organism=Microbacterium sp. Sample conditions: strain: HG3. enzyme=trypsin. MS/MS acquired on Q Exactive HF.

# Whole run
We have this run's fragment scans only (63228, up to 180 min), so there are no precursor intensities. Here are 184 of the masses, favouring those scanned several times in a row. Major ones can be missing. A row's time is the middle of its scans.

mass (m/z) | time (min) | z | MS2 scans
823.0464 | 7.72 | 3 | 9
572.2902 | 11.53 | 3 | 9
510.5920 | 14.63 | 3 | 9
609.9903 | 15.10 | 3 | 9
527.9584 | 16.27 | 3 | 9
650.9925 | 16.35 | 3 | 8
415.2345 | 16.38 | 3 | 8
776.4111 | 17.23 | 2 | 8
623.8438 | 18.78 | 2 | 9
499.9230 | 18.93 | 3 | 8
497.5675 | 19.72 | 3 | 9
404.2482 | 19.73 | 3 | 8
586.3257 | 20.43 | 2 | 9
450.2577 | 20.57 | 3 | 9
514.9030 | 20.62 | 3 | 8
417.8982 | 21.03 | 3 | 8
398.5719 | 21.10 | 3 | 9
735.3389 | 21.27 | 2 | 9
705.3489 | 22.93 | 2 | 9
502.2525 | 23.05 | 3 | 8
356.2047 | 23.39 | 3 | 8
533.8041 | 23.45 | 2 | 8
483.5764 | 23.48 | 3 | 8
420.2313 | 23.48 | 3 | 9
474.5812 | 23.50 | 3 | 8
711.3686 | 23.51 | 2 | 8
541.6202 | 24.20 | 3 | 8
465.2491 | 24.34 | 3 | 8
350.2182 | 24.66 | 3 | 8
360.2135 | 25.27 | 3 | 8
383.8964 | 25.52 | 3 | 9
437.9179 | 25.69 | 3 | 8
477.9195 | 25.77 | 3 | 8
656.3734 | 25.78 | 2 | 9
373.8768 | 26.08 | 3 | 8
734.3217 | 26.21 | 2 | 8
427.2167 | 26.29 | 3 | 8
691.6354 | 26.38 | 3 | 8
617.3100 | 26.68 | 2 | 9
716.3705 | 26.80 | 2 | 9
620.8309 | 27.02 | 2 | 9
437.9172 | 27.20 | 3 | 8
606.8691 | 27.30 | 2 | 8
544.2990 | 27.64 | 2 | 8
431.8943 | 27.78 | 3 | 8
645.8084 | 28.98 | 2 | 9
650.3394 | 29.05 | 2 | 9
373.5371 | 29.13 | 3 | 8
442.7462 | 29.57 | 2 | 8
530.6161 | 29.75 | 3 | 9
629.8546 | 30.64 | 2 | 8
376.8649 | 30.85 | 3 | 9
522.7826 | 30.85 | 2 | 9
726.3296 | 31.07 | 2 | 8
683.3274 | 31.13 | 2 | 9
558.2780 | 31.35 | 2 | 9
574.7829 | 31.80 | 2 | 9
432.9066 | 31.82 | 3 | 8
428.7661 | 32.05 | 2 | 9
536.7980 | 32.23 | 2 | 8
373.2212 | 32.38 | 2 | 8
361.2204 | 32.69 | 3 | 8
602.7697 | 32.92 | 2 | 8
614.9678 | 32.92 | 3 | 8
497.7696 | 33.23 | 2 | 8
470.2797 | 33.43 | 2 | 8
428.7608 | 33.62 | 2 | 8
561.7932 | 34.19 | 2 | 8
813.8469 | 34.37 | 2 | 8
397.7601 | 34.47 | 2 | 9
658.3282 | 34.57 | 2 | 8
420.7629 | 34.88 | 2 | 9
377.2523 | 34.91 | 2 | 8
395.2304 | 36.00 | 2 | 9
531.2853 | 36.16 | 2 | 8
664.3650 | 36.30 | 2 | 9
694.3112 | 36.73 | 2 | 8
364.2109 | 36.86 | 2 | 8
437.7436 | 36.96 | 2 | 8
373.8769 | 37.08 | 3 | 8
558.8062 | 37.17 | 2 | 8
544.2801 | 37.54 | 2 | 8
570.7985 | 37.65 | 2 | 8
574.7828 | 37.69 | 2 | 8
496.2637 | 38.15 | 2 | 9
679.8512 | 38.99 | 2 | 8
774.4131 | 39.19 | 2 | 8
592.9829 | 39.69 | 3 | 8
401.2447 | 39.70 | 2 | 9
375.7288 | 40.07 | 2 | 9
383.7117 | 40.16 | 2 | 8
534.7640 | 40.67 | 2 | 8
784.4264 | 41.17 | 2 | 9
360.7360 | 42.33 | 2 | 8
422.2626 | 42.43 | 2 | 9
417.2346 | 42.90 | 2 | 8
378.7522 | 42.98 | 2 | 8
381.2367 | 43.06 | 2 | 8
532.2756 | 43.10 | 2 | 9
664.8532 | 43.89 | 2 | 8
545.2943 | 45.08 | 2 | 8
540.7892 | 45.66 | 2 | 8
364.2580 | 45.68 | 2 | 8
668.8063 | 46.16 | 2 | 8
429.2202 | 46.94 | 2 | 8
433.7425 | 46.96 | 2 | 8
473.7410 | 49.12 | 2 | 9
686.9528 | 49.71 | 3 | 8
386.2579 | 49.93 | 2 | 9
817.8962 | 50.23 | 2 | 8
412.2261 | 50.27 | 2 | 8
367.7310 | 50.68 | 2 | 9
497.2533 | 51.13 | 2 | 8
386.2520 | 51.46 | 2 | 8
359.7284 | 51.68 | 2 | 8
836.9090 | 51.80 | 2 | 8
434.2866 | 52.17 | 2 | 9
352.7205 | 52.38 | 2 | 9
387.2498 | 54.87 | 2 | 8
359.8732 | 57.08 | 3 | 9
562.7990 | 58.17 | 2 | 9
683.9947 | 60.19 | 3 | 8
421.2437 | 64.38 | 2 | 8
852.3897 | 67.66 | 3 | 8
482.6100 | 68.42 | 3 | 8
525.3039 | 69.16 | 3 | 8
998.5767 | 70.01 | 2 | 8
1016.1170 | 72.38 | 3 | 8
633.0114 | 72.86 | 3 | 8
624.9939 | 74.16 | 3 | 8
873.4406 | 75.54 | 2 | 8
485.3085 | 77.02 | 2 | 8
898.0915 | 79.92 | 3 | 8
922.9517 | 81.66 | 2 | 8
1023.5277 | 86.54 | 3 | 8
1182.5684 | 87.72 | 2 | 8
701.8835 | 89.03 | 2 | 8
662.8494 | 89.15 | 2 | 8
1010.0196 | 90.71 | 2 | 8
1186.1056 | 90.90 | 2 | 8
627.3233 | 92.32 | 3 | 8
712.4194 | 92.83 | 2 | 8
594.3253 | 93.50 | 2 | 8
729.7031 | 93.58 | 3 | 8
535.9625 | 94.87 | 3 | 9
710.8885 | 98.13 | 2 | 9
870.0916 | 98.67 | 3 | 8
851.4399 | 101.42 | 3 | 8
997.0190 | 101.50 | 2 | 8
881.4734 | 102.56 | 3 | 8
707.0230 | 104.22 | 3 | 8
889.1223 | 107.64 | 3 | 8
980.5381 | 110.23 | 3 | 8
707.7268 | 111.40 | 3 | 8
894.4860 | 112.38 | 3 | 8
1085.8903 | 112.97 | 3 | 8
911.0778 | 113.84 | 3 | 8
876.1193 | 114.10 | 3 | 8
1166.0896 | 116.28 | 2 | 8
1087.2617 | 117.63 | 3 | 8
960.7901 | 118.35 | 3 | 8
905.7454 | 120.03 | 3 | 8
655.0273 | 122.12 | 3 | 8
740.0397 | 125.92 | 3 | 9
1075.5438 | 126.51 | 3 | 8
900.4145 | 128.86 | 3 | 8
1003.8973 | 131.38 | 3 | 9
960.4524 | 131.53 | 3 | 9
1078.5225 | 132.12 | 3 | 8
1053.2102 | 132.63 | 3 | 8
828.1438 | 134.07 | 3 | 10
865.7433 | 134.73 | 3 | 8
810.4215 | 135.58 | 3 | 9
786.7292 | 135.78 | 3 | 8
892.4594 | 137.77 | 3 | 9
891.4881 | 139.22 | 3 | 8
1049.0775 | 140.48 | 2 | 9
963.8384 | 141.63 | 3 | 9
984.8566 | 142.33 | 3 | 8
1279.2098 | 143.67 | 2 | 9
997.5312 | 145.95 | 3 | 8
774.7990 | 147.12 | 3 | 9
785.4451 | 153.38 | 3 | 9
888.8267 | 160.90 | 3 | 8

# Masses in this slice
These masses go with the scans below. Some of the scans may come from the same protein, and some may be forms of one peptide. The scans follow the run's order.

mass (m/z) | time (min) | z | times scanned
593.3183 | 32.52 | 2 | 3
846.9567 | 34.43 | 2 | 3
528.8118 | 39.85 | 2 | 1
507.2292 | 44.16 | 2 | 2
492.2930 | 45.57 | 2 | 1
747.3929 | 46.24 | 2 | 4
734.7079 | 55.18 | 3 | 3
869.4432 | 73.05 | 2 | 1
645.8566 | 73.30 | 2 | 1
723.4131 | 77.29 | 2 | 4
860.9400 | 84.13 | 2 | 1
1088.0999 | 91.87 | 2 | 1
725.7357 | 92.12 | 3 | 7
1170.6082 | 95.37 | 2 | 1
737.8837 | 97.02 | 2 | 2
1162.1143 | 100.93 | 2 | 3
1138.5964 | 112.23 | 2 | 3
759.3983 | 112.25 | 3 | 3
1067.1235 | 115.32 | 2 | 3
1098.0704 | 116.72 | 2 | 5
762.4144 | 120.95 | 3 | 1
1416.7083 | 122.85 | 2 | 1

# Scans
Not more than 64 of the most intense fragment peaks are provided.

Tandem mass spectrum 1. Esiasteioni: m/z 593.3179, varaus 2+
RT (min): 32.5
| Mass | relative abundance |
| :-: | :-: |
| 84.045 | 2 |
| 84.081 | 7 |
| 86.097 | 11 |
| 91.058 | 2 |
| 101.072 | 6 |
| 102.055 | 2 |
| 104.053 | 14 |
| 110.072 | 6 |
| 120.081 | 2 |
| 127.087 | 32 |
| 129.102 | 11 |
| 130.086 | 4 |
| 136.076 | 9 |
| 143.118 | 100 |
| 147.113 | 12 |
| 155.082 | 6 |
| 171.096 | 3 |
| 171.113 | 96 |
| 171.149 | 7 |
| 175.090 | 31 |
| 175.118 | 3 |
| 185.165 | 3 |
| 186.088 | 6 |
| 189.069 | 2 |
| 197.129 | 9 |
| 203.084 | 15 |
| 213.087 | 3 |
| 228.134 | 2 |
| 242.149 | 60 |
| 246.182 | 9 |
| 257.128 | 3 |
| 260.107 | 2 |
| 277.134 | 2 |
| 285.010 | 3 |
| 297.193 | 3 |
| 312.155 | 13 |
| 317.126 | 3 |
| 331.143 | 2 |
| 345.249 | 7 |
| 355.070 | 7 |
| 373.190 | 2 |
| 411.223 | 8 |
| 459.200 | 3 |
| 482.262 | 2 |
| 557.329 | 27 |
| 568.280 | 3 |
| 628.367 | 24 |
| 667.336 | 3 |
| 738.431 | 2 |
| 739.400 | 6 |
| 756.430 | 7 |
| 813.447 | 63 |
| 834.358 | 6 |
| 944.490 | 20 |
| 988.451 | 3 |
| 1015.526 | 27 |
Peaks accounted for: 147.113 (y1+ +K) | 246.182 (y2+ +V) | 345.249 (y3+ +V) | 557.329 (y5+ +PD) | 628.367 (y6+ +A) | 756.430 (y7+ +Q) | 813.447 (y8+ +G) | 944.490 (y9+ +M) | 1015.526 (y10+ +A) | 171.113 (b2+ +AV) | 242.149 (b3+ +A) | 373.190 (b4+ +M) | 129.102 (y1-H2O+) | 130.086 (y1-NH3+) | 739.400 (y7-NH3+) | 143.118 (a2+) | 175.090 (internal-AM-CO) | 186.088 (internal-GQ) | 189.069 (internal-MG) | 203.084 (internal-AM) | 213.087 (internal-PD) | 260.107 (internal-AMG) | 312.155 (internal-PDV) | 317.126 (internal-MGQ) | 411.223 (internal-PDVV) | 84.045 (imm Q-NH3) | 84.081 (imm K-NH3) | 101.072 (imm Q) | 104.053 (imm M)
Putative peptide: AVAMGQAPDVVK
Match probability: 0.99
Protein: Haloacid dehalogenase (MLI01_27070, A0A4Y4BAM7, Microbacterium maritypicum)

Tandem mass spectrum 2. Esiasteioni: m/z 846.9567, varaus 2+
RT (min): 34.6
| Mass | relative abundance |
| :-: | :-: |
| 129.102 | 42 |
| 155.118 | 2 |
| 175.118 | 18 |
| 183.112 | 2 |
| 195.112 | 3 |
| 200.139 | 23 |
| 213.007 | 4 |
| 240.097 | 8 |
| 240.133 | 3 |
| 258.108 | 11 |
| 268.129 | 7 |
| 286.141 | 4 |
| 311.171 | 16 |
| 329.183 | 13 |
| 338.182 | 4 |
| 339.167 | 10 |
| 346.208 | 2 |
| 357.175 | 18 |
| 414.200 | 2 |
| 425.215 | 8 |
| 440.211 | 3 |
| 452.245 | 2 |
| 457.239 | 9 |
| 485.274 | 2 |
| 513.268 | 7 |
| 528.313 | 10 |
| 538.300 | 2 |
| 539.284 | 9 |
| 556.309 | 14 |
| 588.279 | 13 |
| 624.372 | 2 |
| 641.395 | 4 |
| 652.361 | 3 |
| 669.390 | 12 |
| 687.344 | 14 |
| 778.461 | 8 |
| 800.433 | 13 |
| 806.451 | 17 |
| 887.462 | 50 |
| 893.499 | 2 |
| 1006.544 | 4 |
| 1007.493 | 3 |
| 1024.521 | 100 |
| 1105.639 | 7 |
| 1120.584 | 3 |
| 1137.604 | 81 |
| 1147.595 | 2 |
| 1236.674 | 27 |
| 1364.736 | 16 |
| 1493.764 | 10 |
Peaks accounted for: 175.118 (y1+ +R) | 338.182 (y2+ +Y) | 425.215 (y3+ +S) | 588.279 (y4+ +Y) | 687.344 (y5+ +V) | 800.433 (y6+ +L) | 887.462 (y7+ +S) | 1024.521 (y8+ +H) | 1137.604 (y9+ +I) | 1236.674 (y10+ +V) | 1364.736 (y11+ +Q) | 1493.764 (y12+ +E) | 200.139 (b2+ +AK) | 329.183 (b3+ +E) | 457.239 (b4+ +Q) | 556.309 (b5+ +V) | 669.390 (b6+ +I) | 806.451 (b7+ +H) | 1105.639 (b10+ +SLV) | 1007.493 (y8-NH3+) | 1120.584 (y9-NH3+) | 183.112 (b2-NH3+) | 311.171 (b3-H2O+) | 440.211 (b4-NH3+) | 538.300 (b5-H2O+) | 539.284 (b5-NH3+) | 652.361 (b6-NH3+) | 528.313 (a5+) | 641.395 (a6+) | 778.461 (a7+) | 240.097 (internal-EQ-H2O) | 258.108 (internal-EQ) | 339.167 (internal-EQV-H2O) | 357.175 (internal-EQV) | 485.274 (internal-KEQV)
Putative peptide: AKEQVIHSLVYSYR
Match probability: 0.99
Protein: Large ribosomal subunit protein bL20 (rplT, A0A4Y4B6B8, Microbacterium maritypicum)

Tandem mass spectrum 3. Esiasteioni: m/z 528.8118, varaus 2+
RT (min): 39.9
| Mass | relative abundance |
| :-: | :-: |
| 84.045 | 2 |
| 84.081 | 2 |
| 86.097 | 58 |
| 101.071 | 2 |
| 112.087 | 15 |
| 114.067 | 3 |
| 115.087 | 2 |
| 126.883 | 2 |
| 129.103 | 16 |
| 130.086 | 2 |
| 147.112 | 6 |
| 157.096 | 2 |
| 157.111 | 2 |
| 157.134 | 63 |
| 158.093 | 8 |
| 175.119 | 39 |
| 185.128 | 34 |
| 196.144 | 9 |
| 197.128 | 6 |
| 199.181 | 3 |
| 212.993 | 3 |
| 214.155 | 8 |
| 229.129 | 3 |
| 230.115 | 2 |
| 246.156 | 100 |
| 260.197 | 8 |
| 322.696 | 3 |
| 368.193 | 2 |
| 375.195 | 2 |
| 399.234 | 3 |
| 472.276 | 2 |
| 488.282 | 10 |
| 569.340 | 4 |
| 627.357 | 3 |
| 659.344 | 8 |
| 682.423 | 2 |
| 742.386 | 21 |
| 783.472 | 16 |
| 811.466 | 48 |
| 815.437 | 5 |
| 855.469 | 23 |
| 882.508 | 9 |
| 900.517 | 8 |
Peaks accounted for: 175.119 (y1+ +R) | 246.156 (y2+ +A) | 375.195 (y3+ +E) | 488.282 (y4+ +L) | 322.696 (y5++ +R) | 185.128 (b2+ +AL) | 569.340 (b5+ +LDR) | 682.423 (b6+ +L) | 811.466 (b7+ +E) | 882.508 (b8+ +A) | 158.093 (y1-NH3+) | 229.129 (y2-NH3+) | 627.357 (y5-NH3+) | 742.386 (y6-NH3+) | 855.469 (y7-NH3+) | 157.134 (a2+) | 783.472 (a7+) | 399.234 (internal-RLE) | 84.045 (imm E-H2O) | 86.097 (imm L/I) | 112.087 (imm R-NH3)
Putative peptide: ALLDRLEAR
Match probability: 0.99

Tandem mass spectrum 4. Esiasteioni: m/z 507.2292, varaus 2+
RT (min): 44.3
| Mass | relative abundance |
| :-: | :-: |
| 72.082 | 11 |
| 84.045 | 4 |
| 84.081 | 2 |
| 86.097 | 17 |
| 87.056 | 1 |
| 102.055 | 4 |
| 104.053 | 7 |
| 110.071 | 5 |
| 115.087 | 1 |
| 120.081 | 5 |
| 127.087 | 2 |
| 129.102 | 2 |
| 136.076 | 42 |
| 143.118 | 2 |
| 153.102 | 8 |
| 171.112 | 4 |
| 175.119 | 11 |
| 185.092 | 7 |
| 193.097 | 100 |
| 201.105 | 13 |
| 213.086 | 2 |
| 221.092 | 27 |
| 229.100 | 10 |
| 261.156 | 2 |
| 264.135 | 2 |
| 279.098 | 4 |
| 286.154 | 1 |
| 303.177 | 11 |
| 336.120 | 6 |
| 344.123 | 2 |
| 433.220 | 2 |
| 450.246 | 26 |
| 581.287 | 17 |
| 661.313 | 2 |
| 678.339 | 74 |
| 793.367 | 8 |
Peaks accounted for: 175.119 (y1+ +R) | 303.177 (y3+ +GA) | 450.246 (y4+ +F) | 581.287 (y5+ +M) | 678.339 (y6+ +P) | 793.367 (y7+ +D) | 221.092 (b2+ +GY) | 336.120 (b3+ +D) | 286.154 (y3-NH3+) | 433.220 (y4-NH3+) | 661.313 (y6-NH3+) | 193.097 (a2+) | 185.092 (internal-DP-CO) | 201.105 (internal-PM-CO) | 213.086 (internal-DP) | 229.100 (internal-PM) | 279.098 (internal-YD) | 104.053 (imm M) | 120.081 (imm F) | 136.076 (imm Y)
Putative peptide: GYDPMFGAR
Match probability: 0.90
Protein: AAA domain-containing protein (F6W70_00990, A0AAD3ZYJ2, Microbacterium maritypicum)

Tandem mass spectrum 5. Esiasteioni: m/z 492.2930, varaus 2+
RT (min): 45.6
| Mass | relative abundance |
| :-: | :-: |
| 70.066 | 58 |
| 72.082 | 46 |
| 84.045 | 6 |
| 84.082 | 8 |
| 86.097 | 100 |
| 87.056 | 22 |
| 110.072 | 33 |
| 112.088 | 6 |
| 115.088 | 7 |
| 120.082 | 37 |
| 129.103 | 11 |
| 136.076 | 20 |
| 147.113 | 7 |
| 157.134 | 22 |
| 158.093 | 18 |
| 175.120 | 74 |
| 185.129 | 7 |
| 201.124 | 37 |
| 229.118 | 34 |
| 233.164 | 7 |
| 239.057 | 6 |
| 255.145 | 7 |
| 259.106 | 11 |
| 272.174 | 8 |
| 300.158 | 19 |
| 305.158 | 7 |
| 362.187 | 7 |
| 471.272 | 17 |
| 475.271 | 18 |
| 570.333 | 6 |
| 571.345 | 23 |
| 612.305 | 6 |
Peaks accounted for: 175.120 (y1+ +R) | 272.174 (y2+ +P) | 471.272 (y5+ +GAA) | 570.333 (y6+ +V) | 229.118 (b2+ +DI) | 300.158 (b3+ +A) | 158.093 (y1-NH3+) | 255.145 (y2-NH3+) | 201.124 (a2+) | 157.134 (internal-IA-CO) | 185.129 (internal-IA) | 70.066 (imm P) | 72.082 (imm V) | 86.097 (imm L/I) | 112.088 (imm R-NH3)
Putative peptide: DIAIVGAAPR selected as M+1
Match probability: 0.98

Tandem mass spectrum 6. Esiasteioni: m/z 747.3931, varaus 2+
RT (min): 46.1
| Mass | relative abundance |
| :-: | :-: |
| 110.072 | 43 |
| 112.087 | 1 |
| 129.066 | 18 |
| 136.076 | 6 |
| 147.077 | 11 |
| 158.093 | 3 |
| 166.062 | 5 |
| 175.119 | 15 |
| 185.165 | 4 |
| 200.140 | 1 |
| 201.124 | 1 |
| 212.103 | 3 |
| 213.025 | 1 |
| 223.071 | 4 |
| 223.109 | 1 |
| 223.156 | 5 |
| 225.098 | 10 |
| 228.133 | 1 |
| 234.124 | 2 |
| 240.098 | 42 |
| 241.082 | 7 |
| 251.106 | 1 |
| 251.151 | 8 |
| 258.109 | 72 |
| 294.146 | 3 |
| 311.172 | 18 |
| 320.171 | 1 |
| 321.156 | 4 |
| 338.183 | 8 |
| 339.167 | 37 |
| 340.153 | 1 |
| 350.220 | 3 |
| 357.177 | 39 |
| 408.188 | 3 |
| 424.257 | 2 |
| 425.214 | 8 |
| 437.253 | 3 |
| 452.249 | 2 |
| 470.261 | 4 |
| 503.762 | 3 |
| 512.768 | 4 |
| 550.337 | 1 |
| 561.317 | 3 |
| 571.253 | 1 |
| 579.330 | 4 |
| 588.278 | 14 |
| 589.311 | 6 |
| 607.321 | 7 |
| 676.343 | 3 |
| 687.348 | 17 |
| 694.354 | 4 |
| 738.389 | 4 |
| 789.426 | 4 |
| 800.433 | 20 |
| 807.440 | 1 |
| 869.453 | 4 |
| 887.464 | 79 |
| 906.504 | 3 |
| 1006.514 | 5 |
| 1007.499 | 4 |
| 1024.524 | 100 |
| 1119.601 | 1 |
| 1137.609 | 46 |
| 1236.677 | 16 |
Against scan 2, this peptide measures about 199.13 Da lighter. Shared peaks include scan 2's y3+, y4+, y5+, y6+, y7+, y8+, y9+ and y10+. Shifted by that mass: that scan's b4+ to 258.109 (b2+ here), b5+ to 357.177 (b3+ here), b6+ to 470.261 (b4+ here), b7+ to 607.321 (b5+ here), b10+ to 906.504 (b8+ here).
Peaks accounted for: 175.119 (y1+ +R) | 338.183 (y2+ +Y) | 425.214 (y3+ +S) | 588.278 (y4+ +Y) | 687.348 (y5+ +V) | 800.433 (y6+ +L) | 887.464 (y7+ +S) | 1024.524 (y8+ +H) | 512.768 (y8++) | 1137.609 (y9+ +I) | 1236.677 (y10+ +V) | 258.109 (b2+ +EQ) | 357.177 (b3+ +V) | 470.261 (b4+ +I) | 607.321 (b5+ +H) | 694.354 (b6+ +S) | 807.440 (b7+ +L) | 906.504 (b8+ +V) | 158.093 (y1-NH3+) | 320.171 (y2-H2O+) | 321.156 (y2-NH3+) | 408.188 (y3-NH3+) | 571.253 (y4-NH3+) | 869.453 (y7-H2O+) | 1006.514 (y8-H2O+) | 1007.499 (y8-NH3+) | 503.762 (y8-H2O++) | 1119.601 (y9-H2O+) | 240.098 (b2-H2O+) | 241.082 (b2-NH3+) | 339.167 (b3-H2O+) | 340.153 (b3-NH3+) | 452.249 (b4-H2O+) | 589.311 (b5-H2O+) | 676.343 (b6-H2O+) | 789.426 (b7-H2O+) | 579.330 (a5+) | 738.389 (precursor-H2O++) | 200.140 (internal-QV-CO) | 201.124 (internal-SL) | 223.156 (internal-IH-CO) | 225.098 (internal-HS) | 228.133 (internal-QV) | 251.151 (internal-IH) | 350.220 (internal-VIH) | 437.253 (internal-VIHS) | 110.072 (imm H) | 112.087 (imm R-NH3) | 136.076 (imm Y)
Putative peptide: EQVIHSLVYSYR
Match probability: 0.99
Protein: Large ribosomal subunit protein bL20 (rplT, A0A4Y4B6B8, Microbacterium maritypicum)

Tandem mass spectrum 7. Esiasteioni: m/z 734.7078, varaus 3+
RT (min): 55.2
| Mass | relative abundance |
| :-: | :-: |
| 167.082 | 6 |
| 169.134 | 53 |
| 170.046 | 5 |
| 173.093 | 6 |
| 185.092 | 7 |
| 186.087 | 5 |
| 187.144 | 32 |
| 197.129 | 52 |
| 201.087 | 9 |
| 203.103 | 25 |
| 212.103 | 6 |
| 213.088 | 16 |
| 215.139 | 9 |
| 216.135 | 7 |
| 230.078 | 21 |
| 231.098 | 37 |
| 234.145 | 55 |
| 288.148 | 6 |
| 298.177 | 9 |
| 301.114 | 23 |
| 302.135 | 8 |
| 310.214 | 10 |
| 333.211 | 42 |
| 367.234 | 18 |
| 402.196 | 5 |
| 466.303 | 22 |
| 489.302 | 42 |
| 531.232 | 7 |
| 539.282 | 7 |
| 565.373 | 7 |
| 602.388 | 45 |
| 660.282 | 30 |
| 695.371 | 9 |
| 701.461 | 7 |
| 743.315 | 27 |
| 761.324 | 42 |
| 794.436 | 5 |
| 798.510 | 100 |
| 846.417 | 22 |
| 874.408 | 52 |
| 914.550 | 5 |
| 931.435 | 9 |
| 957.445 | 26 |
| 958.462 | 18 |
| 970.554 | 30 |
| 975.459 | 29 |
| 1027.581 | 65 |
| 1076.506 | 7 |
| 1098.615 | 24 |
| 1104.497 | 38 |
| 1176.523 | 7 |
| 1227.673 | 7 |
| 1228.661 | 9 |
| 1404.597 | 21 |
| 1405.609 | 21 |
Peaks accounted for: 234.145 (y2+ +SK) | 333.211 (y3+ +V) | 489.302 (y5+ +GV) | 602.388 (y6+ +L) | 701.461 (y7+ +V) | 798.510 (y8+ +P) | 970.554 (y10+ +GD) | 1027.581 (y11+ +G) | 1098.615 (y12+ +A) | 1227.673 (y13+ +E) | 288.148 (b2+ +MR) | 402.196 (b3+ +N) | 531.232 (b4+ +E) | 660.282 (b5+ +E) | 761.324 (b6+ +T) | 874.408 (b7+ +L) | 975.459 (b8+ +T) | 1104.497 (b9+ +E) | 1404.597 (b13+) | 216.135 (y2-H2O+) | 743.315 (b6-H2O+) | 957.445 (b8-H2O+) | 846.417 (a7+) | 1076.506 (a9+) | 169.134 (internal-PV-CO) | 173.093 (internal-EA-CO) | 185.092 (internal-DP-CO) | 186.087 (internal-AGG) | 187.144 (internal-TL-CO) | 197.129 (internal-PV) | 201.087 (internal-EA) | 203.103 (internal-ET-CO) | 213.088 (internal-DP) | 215.139 (internal-TL) | 230.078 (internal-GGD) | 231.098 (internal-ET) | 301.114 (internal-AGGD) | 302.135 (internal-TEA) | 310.214 (internal-PVL) | 367.234 (internal-PVLG) | 466.303 (internal-PVLGV) | 565.373 (internal-PVLGVV) | 1405.609 (b13+ isotope)
Putative peptide: MRNEETLTEAGGDPVLGVVSK
Match probability: 0.99

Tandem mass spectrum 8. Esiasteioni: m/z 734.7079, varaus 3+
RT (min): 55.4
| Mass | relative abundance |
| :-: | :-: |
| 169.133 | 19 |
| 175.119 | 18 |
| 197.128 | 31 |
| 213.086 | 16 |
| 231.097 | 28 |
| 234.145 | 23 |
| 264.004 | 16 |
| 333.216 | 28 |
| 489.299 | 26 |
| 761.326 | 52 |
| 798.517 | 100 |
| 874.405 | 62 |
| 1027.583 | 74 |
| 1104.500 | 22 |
Same precursor as scan 7 and at about the same time. Shared peaks include scan 7's b6+, b7+, b9+, y2+, y3+, y5+, y8+ and y11+.
Peaks accounted for: 234.145 (y2+ +SK) | 333.216 (y3+ +V) | 489.299 (y5+ +GV) | 798.517 (y8+ +PVL) | 1027.583 (y11+ +GGD) | 761.326 (b6+) | 874.405 (b7+ +L) | 1104.500 (b9+ +TE) | 169.133 (internal-PV-CO) | 197.128 (internal-PV) | 213.086 (internal-DP) | 231.097 (internal-ET)
Putative peptide: MRNEETLTEAGGDPVLGVVSK
Match probability: 0.90

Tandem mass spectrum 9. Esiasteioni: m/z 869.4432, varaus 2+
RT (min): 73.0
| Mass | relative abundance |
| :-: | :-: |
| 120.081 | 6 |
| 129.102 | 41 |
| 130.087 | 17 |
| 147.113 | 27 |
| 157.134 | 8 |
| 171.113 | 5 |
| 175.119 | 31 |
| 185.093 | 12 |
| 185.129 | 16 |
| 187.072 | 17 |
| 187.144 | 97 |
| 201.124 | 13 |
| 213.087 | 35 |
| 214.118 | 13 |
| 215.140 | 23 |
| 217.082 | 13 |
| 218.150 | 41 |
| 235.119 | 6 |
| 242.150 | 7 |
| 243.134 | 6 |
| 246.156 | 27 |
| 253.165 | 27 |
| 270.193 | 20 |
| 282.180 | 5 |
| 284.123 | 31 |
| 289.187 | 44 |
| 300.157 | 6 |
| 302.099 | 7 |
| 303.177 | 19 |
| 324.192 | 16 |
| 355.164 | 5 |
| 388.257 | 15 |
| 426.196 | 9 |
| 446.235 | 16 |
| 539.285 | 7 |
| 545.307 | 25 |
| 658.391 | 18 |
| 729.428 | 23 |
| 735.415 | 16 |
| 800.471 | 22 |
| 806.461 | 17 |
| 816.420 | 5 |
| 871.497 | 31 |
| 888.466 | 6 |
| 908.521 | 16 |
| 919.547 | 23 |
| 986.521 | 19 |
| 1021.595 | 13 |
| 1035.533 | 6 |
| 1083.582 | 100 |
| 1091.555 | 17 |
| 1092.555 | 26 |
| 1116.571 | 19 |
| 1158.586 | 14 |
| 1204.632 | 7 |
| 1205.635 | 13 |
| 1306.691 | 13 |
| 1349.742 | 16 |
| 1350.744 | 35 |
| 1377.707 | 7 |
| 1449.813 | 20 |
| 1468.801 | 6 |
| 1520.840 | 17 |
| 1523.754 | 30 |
Peaks accounted for: 175.119 (y1+ +R) | 246.156 (y2+ +A) | 303.177 (y3+ +G) | 816.420 (y8+) | 1091.555 (y11+ +GFA) | 1204.632 (y12+ +L) | 1523.754 (y15+ +M(+15.99)AT) | 214.118 (b3+ +AAA) | 120.081 (imm F) | 1092.555 (y11+ isotope) | 1205.635 (y12+ isotope)
Putative peptide: AAAM(+15.99)ATLGFAGVEIDGAR selected as M+1
Match probability: 0.55

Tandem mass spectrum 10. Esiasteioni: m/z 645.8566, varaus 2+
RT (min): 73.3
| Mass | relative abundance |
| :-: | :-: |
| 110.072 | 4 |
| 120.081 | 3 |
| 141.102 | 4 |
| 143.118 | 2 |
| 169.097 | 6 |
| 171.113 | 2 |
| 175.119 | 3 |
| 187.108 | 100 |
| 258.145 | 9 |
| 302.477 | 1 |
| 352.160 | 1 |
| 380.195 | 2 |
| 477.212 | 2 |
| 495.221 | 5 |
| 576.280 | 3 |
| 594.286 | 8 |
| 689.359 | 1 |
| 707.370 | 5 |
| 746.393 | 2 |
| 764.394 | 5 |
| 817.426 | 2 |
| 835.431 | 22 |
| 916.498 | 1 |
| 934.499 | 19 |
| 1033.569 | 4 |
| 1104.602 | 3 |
Peaks accounted for: 187.108 (y2+ +PA) | 258.145 (y3+ +A) | 380.195 (b3+ +ELH) | 495.221 (b4+ +D) | 594.286 (b5+ +V) | 707.370 (b6+ +L) | 764.394 (b7+ +G) | 835.431 (b8+ +A) | 934.499 (b9+ +V) | 1033.569 (b10+ +V) | 1104.602 (b11+ +A) | 169.097 (y2-H2O+) | 477.212 (b4-H2O+) | 576.280 (b5-H2O+) | 689.359 (b6-H2O+) | 817.426 (b8-H2O+) | 916.498 (b9-H2O+) | 143.118 (internal-LG-CO) | 171.113 (internal-LG) | 352.160 (internal-HDV) | 110.072 (imm H)
Putative peptide: ELHDVLGAVVAPA
Match probability: 0.99

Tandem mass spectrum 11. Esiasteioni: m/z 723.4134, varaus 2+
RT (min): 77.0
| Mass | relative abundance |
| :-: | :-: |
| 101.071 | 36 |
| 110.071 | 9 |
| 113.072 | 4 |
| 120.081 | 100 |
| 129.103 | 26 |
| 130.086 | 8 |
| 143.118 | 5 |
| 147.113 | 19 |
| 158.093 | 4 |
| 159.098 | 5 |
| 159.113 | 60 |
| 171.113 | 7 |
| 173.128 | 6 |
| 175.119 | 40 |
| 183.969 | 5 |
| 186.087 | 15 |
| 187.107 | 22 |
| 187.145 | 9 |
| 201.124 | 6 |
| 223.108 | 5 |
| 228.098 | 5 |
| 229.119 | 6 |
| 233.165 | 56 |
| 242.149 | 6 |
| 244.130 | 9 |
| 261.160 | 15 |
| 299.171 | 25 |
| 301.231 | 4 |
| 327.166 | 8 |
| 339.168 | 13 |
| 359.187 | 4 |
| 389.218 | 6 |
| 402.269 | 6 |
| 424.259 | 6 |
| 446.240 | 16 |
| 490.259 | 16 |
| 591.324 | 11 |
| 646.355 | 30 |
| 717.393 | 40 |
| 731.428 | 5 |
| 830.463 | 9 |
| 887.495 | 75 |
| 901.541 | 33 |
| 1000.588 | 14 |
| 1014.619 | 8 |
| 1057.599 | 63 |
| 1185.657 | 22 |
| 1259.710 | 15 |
Peaks accounted for: 175.119 (y1+ +R) | 490.259 (y4+ +TVD) | 646.355 (y6+ +GV) | 717.393 (y7+ +A) | 830.463 (y8+ +L) | 887.495 (y9+ +G) | 1000.588 (y10+ +L) | 1185.657 (y12+ +QG) | 261.160 (b2+ +FI) | 389.218 (b3+ +Q) | 446.240 (b4+ +G) | 1057.599 (b11+) | 158.093 (y1-NH3+) | 233.165 (a2+) | 143.118 (internal-GL-CO) | 171.113 (internal-GL) | 173.128 (internal-VT-CO) | 186.087 (internal-QG) | 201.124 (internal-VT) | 242.149 (internal-IQ) | 299.171 (internal-IQG) | 101.071 (imm Q) | 120.081 (imm F)
Putative peptide: FIQGLGLAGVTVDR
Match probability: 0.90
Protein: Large ribosomal subunit protein bL20 (rplT, A0A4Y4B6B8, Microbacterium maritypicum)
Another precursor seems to contribute: SVGSTLGLDTIALAK/2 at m/z 723.41, with 147.113 (y1+) | 187.107 (b2+) | 244.130 (b3+) | 402.269 (y4+) | 731.428 (y7+) | 901.541 (y9+) | 1014.619 (y10+)

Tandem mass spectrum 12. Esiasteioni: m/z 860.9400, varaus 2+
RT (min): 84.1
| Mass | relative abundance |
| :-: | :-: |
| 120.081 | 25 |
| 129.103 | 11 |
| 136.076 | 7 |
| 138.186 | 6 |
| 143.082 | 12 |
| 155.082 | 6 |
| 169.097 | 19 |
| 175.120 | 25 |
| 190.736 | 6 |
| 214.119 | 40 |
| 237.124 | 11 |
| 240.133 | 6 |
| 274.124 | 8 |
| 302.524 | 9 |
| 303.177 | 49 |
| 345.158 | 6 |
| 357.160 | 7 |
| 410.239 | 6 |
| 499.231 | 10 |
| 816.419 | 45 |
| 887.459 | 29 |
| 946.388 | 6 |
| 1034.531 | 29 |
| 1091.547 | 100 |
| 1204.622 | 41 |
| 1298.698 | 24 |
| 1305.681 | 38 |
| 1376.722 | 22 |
Peaks accounted for: 175.120 (y1+ +R) | 303.177 (y3+ +GA) | 816.419 (y8+) | 887.459 (y9+ +A) | 1034.531 (y10+ +F) | 1091.547 (y11+ +G) | 1204.622 (y12+ +L) | 1305.681 (y13+ +T) | 1376.722 (y14+ +A) | 143.082 (b2+ +AA) | 214.119 (b3+ +A) | 345.158 (b4+ +M) | 499.231 (b6-H2O+) | 274.124 (internal-AAM) | 120.081 (imm F)
Putative peptide: AAAMATLGFAGVEIDGAR
Match probability: 0.99

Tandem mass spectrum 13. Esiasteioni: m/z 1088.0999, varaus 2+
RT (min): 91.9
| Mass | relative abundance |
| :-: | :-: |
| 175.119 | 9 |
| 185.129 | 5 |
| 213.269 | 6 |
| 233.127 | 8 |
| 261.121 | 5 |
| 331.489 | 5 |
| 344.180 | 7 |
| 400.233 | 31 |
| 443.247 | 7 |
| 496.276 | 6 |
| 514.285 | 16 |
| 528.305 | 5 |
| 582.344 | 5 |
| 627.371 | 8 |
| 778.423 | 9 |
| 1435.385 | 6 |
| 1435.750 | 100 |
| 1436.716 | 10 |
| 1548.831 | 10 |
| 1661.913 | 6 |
Peaks accounted for: 175.119 (y1+ +R) | 400.233 (y4+ +PAG) | 778.423 (y8+) | 1435.750 (y14+) | 1548.831 (y15+ +L) | 1661.913 (y16+ +L) | 185.129 (b2+ +AL) | 514.285 (b5+ +VTE) | 627.371 (b6+ +L) | 496.276 (b5-H2O+) | 344.180 (internal-TEL) | 443.247 (internal-LVTE)
Putative peptide: ALVTELLPGFQIDAAHVPAGR
Match probability: 0.90

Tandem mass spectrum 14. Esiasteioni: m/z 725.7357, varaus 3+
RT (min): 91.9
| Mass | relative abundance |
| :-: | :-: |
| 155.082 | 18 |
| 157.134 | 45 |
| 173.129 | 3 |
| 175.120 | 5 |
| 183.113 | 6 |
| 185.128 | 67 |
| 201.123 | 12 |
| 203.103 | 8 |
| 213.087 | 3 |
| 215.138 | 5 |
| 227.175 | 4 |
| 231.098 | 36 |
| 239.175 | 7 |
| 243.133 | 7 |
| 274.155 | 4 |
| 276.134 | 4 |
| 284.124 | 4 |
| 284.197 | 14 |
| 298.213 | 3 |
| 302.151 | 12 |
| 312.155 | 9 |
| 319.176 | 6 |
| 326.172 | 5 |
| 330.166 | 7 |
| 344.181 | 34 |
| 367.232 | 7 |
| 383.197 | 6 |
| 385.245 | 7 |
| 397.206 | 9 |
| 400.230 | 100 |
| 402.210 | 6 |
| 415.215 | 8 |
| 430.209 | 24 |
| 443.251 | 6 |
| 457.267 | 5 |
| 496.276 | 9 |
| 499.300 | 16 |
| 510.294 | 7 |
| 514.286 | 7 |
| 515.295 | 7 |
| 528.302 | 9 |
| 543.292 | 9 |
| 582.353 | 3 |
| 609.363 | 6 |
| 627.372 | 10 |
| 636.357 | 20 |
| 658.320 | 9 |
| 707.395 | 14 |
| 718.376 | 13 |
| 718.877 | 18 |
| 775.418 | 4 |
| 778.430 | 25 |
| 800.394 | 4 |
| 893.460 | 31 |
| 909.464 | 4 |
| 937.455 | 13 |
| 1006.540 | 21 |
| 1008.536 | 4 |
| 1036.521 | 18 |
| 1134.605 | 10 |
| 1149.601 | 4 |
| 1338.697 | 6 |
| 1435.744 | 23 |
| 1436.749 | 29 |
Same neutral mass as scan 13, in a different charge state and at about the same time. The peaks in common include scan 13's b2+, b5+, b6+, y1+, y4+, y8+ and y14+.
Peaks accounted for: 175.120 (y1+ +R) | 400.230 (y4+ +PAG) | 499.300 (y5+ +V) | 636.357 (y6+ +H) | 707.395 (y7+ +A) | 778.430 (y8+ +A) | 893.460 (y9+ +D) | 1006.540 (y10+ +I) | 1134.605 (y11+ +Q) | 1338.697 (y13+ +GF) | 1435.744 (y14+ +P) | 718.376 (y14++) | 185.128 (b2+ +AL) | 284.197 (b3+ +V) | 385.245 (b4+ +T) | 514.286 (b5+ +E) | 627.372 (b6+ +L) | 367.232 (b4-H2O+) | 496.276 (b5-H2O+) | 609.363 (b6-H2O+) | 157.134 (a2+) | 155.082 (internal-PG) | 173.129 (internal-VT-CO) | 183.113 (internal-VT-H2O) | 201.123 (internal-VT) | 203.103 (internal-TE-CO) | 213.087 (internal-TE-H2O) | 215.138 (internal-EL-CO) | 227.175 (internal-LL) | 231.098 (internal-TE) | 243.133 (internal-EL) | 276.134 (internal-FQ) | 302.151 (internal-PGF) | 312.155 (internal-VTE-H2O) | 326.172 (internal-TEL-H2O) | 330.166 (internal-VTE) | 344.181 (internal-TEL) | 430.209 (internal-PGFQ) | 443.251 (internal-LVTE) | 457.267 (internal-TELL) | 543.292 (internal-PGFQI) | 658.320 (internal-PGFQID) | 718.877 (y14++ isotope) | 1436.749 (y14+ isotope)
Putative peptide: ALVTELLPGFQIDAAHVPAGR
Match probability: 0.99

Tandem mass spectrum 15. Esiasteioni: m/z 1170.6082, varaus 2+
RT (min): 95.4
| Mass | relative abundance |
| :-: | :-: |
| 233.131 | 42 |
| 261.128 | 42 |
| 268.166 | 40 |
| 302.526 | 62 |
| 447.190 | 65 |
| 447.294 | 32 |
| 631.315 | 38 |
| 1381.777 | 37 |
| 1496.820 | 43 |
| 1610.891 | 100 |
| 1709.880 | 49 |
Peaks accounted for: 447.294 (y4+) | 261.128 (b2+ +M(+15.99)L) | 447.190 (b4+ +AD) | 631.315 (b6+ +LA) | 268.166 (b3-CH4SO+) | 233.131 (a2+)
Putative peptide: M(+15.99)LADLAVN(+0.98)DAATFTTLVETAKK
Match probability: 0.40
Not ruled out: M(+15.99)LADLAVNDAATFTTLVETAKK selected as M+1, probability 0.20
Either deamidation, or the instrument picked a heavier isotope.
Protein: Large ribosomal subunit protein bL20 (rplT, A0A4Y4B6B8, Microbacterium maritypicum), if the peptide is right

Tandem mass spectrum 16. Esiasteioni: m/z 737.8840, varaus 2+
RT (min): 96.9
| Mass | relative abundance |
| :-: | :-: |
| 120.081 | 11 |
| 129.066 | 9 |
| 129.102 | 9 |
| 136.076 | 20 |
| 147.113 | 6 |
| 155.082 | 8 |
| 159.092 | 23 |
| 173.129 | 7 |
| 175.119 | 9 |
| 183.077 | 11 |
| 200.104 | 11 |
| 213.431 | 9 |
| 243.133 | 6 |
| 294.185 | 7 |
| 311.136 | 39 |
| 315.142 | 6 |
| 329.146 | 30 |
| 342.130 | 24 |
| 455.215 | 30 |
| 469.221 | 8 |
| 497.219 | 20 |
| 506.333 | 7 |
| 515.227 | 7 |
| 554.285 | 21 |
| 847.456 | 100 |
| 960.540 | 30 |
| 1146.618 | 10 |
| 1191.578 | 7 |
Peaks accounted for: 147.113 (y1+ +K) | 294.185 (y2+ +F) | 506.333 (y4+ +LV) | 847.456 (y7+ +PED) | 960.540 (y8+ +L) | 1146.618 (y9+ +W) | 329.146 (b3+ +EAQ) | 515.227 (b4+ +W) | 129.102 (y1-H2O+) | 183.077 (b2-H2O+) | 311.136 (b3-H2O+) | 497.219 (b4-H2O+) | 200.104 (internal-AQ) | 342.130 (internal-PED) | 455.215 (internal-LPED) | 554.285 (internal-PEDLV) | 120.081 (imm F) | 159.092 (imm W)
Putative peptide: EAQWLPEDLVFK
Match probability: 0.99

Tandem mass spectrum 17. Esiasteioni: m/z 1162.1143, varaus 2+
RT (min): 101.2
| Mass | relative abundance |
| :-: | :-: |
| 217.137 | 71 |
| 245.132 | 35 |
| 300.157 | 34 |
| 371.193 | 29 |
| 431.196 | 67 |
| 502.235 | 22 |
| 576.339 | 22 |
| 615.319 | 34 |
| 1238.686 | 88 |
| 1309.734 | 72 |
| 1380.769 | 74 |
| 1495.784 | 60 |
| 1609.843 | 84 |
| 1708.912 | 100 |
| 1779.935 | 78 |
Peaks accounted for: 576.339 (y5+) | 1238.686 (y11+) | 1309.734 (y12+ +A) | 1380.769 (y13+ +A) | 1495.784 (y14+ +D) | 1609.843 (y15+ +N) | 1708.912 (y16+ +V) | 1779.935 (y17+ +A) | 245.132 (b2+ +ML) | 431.196 (b4+ +AD) | 615.319 (b6+ +LA) | 217.137 (a2+) | 300.157 (internal-LAD) | 371.193 (internal-ADLA)
Putative peptide: MLADLAVNDAATFTTLVETAKK
Match probability: 0.90
Protein: Large ribosomal subunit protein bL20 (rplT, A0A4Y4B6B8, Microbacterium maritypicum)

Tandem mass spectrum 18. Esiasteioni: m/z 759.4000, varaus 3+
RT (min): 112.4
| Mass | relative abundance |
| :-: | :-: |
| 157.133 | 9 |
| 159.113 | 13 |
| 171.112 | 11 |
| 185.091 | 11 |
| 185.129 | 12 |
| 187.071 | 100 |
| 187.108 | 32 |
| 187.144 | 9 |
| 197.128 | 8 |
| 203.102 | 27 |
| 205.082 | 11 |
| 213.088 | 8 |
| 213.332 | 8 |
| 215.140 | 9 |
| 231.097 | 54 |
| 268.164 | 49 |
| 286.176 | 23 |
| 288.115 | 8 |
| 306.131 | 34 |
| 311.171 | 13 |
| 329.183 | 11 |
Peaks accounted for: 205.082 (y2+ +EG) | 306.131 (y3+ +T) | 187.108 (b2+ +VS) | 286.176 (b3+ +V) | 187.071 (y2-H2O+) | 288.115 (y3-H2O+) | 268.164 (b3-H2O+) | 159.113 (a2+) | 157.133 (internal-AL-CO) | 171.112 (internal-VA) | 185.129 (internal-AL) | 187.144 (internal-LT-CO) | 197.128 (internal-LT-H2O) | 203.102 (internal-TE-CO) | 213.088 (internal-TE-H2O) | 215.140 (internal-LT) | 231.097 (internal-TE) | 329.183 (internal-SVAA)
Putative peptide: VSVAAGALDGLLDRDAYVALTEG
Match probability: 0.60

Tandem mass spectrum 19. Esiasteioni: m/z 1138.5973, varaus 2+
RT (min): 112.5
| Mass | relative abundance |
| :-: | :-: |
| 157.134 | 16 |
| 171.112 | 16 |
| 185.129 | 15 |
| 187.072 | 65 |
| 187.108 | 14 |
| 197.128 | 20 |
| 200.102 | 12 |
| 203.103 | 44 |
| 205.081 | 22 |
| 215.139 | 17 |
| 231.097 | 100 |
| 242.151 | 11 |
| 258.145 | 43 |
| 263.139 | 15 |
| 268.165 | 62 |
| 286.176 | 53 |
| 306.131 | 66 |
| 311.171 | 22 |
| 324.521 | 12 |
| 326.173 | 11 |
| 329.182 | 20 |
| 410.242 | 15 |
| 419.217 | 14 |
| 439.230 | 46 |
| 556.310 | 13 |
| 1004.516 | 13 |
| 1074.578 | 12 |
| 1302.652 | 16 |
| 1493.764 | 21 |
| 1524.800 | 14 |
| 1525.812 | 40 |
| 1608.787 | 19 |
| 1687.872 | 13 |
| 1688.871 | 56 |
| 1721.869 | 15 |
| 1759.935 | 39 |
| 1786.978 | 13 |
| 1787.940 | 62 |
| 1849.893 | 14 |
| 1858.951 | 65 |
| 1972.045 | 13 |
Peaks accounted for: 205.081 (y2+ +EG) | 306.131 (y3+ +T) | 419.217 (y4+ +L) | 187.108 (b2+ +VS) | 286.176 (b3+ +V) | 556.310 (b7+) | 1524.800 (b16+) | 1687.872 (b17+ +Y) | 187.072 (y2-H2O+) | 268.165 (b3-H2O+) | 410.242 (b5-H2O+) | 200.102 (internal-AAG) | 242.151 (internal-VAA) | 258.145 (internal-SVA) | 329.182 (internal-SVAA)
Putative peptide: VSVAAGALDGLLDRDAYVALTEG
Match probability: 0.90

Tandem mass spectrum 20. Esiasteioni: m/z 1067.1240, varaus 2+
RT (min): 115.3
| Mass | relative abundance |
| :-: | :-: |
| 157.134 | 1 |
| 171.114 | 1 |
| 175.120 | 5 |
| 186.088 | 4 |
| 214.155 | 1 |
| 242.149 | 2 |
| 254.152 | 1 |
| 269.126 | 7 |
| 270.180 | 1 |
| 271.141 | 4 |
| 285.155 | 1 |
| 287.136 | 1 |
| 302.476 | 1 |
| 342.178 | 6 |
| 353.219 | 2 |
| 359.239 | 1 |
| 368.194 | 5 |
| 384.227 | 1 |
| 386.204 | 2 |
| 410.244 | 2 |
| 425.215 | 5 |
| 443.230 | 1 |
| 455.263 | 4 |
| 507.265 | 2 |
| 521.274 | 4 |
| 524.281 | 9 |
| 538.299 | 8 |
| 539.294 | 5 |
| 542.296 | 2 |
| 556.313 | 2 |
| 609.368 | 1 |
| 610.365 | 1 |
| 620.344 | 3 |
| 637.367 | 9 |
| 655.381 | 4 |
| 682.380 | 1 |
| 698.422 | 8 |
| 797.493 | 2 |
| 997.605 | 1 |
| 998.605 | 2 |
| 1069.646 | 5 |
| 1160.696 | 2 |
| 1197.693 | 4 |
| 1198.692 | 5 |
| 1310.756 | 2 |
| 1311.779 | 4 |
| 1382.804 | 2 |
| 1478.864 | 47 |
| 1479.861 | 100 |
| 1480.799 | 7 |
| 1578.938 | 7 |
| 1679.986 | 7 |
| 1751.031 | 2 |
Peaks accounted for: 175.120 (y1+ +R) | 359.239 (y3+ +LA) | 698.422 (y6+ +PEL) | 797.493 (y7+ +V) | 997.605 (y9+ +SL) | 1197.693 (y11+ +EA) | 1478.864 (y14+ +PAI) | 171.114 (b2+ +IG) | 270.180 (b3+ +V) | 384.227 (b4+ +N) | 455.263 (b5+ +A) | 556.313 (b6+ +T) | 655.381 (b7+ +V) | 538.299 (b6-H2O+) | 637.367 (b7-H2O+) | 269.126 (internal-NAT-H2O) | 271.141 (internal-GVN) | 285.155 (internal-VNA) | 287.136 (internal-NAT) | 342.178 (internal-GVNA) | 386.204 (internal-VNAT) | 998.605 (y9+ isotope) | 1198.692 (y11+ isotope)
Putative peptide: IGVNATVPAIEASLVPELLAR
Match probability: 0.90

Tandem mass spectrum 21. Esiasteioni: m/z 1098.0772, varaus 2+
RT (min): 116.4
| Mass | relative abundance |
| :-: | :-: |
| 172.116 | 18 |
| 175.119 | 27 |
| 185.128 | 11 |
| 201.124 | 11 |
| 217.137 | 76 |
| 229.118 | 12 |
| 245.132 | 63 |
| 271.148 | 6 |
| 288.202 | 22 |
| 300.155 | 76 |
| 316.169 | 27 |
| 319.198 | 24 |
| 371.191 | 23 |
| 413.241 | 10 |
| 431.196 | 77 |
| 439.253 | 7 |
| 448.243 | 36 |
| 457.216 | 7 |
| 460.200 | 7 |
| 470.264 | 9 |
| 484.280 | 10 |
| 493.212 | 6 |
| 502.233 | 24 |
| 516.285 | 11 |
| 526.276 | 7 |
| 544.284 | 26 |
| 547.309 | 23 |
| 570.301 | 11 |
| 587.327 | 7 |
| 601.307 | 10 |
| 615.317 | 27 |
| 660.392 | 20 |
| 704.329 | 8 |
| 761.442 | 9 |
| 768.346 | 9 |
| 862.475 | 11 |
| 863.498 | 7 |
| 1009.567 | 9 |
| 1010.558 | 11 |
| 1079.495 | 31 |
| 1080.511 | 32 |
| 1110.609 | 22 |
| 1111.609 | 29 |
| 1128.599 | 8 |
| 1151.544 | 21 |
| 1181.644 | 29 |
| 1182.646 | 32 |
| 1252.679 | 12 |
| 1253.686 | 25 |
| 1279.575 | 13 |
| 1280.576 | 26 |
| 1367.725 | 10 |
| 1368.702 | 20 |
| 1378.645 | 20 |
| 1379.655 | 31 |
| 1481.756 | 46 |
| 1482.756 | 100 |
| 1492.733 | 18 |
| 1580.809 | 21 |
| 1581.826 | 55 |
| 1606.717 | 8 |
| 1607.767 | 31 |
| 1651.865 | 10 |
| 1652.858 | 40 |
Relative to scan 17, the neutral mass is about 128.07 Da lighter. The peaks in common include scan 17's b2+, b4+ and b6+. Shifted by that mass: that scan's y11+ to 1110.609 (y10+ here), y12+ to 1181.644 (y11+ here), y13+ to 1252.679 (y12+ here), y14+ to 1367.725 (y13+ here), y15+ to 1481.756 (y14+ here).
Peaks accounted for: 319.198 (y3+ +TAK) | 448.243 (y4+ +E) | 547.309 (y5+ +V) | 660.392 (y6+ +L) | 761.442 (y7+ +T) | 862.475 (y8+ +T) | 1009.567 (y9+ +F) | 1110.609 (y10+ +T) | 1181.644 (y11+ +A) | 1252.679 (y12+ +A) | 1367.725 (y13+ +D) | 1481.756 (y14+ +N) | 1580.809 (y15+ +V) | 1651.865 (y16+ +A) | 245.132 (b2+ +ML) | 316.169 (b3+ +A) | 431.196 (b4+ +D) | 544.284 (b5+ +L) | 615.317 (b6+ +A) | 201.124 (y2-NH3+) | 526.276 (b5-H2O+) | 217.137 (a2+) | 516.285 (a5+) | 587.327 (a6+) | 185.128 (internal-LA) | 229.118 (internal-DL) | 300.155 (internal-LAD) | 371.191 (internal-ADLA) | 413.241 (internal-LADL) | 1111.609 (y10+ isotope) | 1182.646 (y11+ isotope)
Putative peptide: MLADLAVNDAATFTTLVETAK
Match probability: 0.90
Protein: Large ribosomal subunit protein bL20 (rplT, A0A4Y4B6B8, Microbacterium maritypicum)

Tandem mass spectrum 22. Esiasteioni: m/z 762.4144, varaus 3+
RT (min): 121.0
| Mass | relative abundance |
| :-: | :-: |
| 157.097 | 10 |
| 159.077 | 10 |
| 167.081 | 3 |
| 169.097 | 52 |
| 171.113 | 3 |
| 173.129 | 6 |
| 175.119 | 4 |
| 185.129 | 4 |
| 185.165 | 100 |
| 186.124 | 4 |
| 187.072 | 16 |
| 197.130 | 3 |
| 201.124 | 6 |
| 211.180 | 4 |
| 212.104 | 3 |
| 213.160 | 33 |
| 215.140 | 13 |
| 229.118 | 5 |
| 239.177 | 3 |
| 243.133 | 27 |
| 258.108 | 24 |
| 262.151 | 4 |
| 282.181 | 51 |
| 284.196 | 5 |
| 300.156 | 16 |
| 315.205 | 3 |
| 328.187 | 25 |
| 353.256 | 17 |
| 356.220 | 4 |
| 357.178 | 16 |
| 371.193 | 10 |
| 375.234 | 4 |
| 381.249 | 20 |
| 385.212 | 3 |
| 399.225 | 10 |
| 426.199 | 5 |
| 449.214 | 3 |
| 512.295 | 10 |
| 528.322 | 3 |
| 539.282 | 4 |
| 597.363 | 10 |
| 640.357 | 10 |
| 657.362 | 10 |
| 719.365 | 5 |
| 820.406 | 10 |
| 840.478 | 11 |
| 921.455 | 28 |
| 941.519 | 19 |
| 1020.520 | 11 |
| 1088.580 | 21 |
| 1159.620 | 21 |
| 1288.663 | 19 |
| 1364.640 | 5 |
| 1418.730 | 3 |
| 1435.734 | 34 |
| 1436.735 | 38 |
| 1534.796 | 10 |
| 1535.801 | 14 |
Peaks accounted for: 175.119 (y1+ +R) | 262.151 (y2+ +S) | 375.234 (y3+ +L) | 512.295 (y4+ +H) | 640.357 (y5+ +Q) | 840.478 (y7+ +TV) | 941.519 (y8+ +T) | 1088.580 (y9+ +F) | 1159.620 (y10+ +A) | 1288.663 (y11+ +E) | 1435.734 (y12+ +F) | 1534.796 (y13+ +V) | 213.160 (b2+ +VI) | 328.187 (b3+ +D) | 399.225 (b4+ +A) | 185.165 (a2+) | 159.077 (internal-DA-CO) | 169.097 (internal-AP) | 173.129 (internal-TV-CO) | 185.129 (internal-AL) | 187.072 (internal-DA) | 201.124 (internal-TV) | 229.118 (internal-ID) | 258.108 (internal-DAA) | 282.181 (internal-PAL) | 284.196 (internal-ALV) | 300.156 (internal-IDA) | 371.193 (internal-IDAA) | 381.249 (internal-PALV) | 528.322 (internal-PALVF) | 657.362 (internal-PALVFE) | 1436.735 (y12+ isotope) | 1535.801 (y13+ isotope)
Putative peptide: VIDAAPALVFEAFTTVQHLSR
Match probability: 0.99
Another precursor seems to contribute: IELAAVLLVDGATVTTDADSLAK/3 at m/z 762.75, with 243.133 (b2+) | 356.220 (b3+) | 597.363 (b6+) | 820.406 (y8+) | 921.455 (y9+) | 1020.520 (y10+)

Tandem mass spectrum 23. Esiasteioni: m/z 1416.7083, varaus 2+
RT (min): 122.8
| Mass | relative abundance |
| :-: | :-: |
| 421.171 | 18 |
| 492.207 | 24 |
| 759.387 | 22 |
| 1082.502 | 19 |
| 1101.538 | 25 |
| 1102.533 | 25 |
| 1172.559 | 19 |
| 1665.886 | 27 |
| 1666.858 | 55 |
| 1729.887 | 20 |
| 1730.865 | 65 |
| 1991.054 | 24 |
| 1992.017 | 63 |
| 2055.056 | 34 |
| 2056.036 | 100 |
Peaks accounted for: 1101.538 (y9+) | 1172.559 (y10+ +A) | 1729.887 (y15+) | 2055.056 (y18+ +PDL) | 1102.533 (b11+) | 1730.865 (b17+) | 421.171 (internal-ADAY)
Putative peptide: IADAYAATPDLPVLM(+15.99)TAPYFAEAFTR selected as M+1
Match probability: 0.60

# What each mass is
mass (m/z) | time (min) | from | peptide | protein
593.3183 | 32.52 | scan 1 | AVAMGQAPDVVK | Haloacid dehalogenase (A0A4Y4BAM7)
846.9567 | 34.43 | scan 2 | AKEQVIHSLVYSYR | rplT
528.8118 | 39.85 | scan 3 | ALLDRLEAR | -
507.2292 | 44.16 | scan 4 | GYDPMFGAR | AAA domain-containing protein (A0AAD3ZYJ2)
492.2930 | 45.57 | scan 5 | DIAIVGAAPR selected as M+1 | -
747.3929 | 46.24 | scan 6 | EQVIHSLVYSYR | rplT
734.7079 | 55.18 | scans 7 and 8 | MRNEETLTEAGGDPVLGVVSK | -
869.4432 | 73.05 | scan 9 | AAAM(+15.99)ATLGFAGVEIDGAR selected as M+1 (uncertain) | -
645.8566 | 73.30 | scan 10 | ELHDVLGAVVAPA | -
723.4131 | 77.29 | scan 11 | FIQGLGLAGVTVDR | rplT
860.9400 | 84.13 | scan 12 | AAAMATLGFAGVEIDGAR | -
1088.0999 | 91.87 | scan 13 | ALVTELLPGFQIDAAHVPAGR | -
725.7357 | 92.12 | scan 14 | ALVTELLPGFQIDAAHVPAGR | -
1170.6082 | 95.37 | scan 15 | M(+15.99)LADLAVN(+0.98)DAATFTTLVETAKK (only a guess) | rplT, if the peptide is right
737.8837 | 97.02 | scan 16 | EAQWLPEDLVFK | -
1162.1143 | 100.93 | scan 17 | MLADLAVNDAATFTTLVETAKK | rplT
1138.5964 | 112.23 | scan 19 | VSVAAGALDGLLDRDAYVALTEG | -
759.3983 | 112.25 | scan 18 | VSVAAGALDGLLDRDAYVALTEG (uncertain) | -
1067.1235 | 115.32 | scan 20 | IGVNATVPAIEASLVPELLAR | -
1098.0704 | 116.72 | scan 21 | MLADLAVNDAATFTTLVETAK | rplT
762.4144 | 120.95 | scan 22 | VIDAAPALVFEAFTTVQHLSR | -
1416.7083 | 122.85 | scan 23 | IADAYAATPDLPVLM(+15.99)TAPYFAEAFTR selected as M+1 (uncertain) | -

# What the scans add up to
- Scans 2, 6, 11, 17 and 21: 5 peptides of Large ribosomal subunit protein bL20 (rplT, A0A4Y4B6B8, Microbacterium maritypicum). These scans cover residues 35-48, 79-92 and 94-115 of its 128 residues. Scan 15 may belong here too.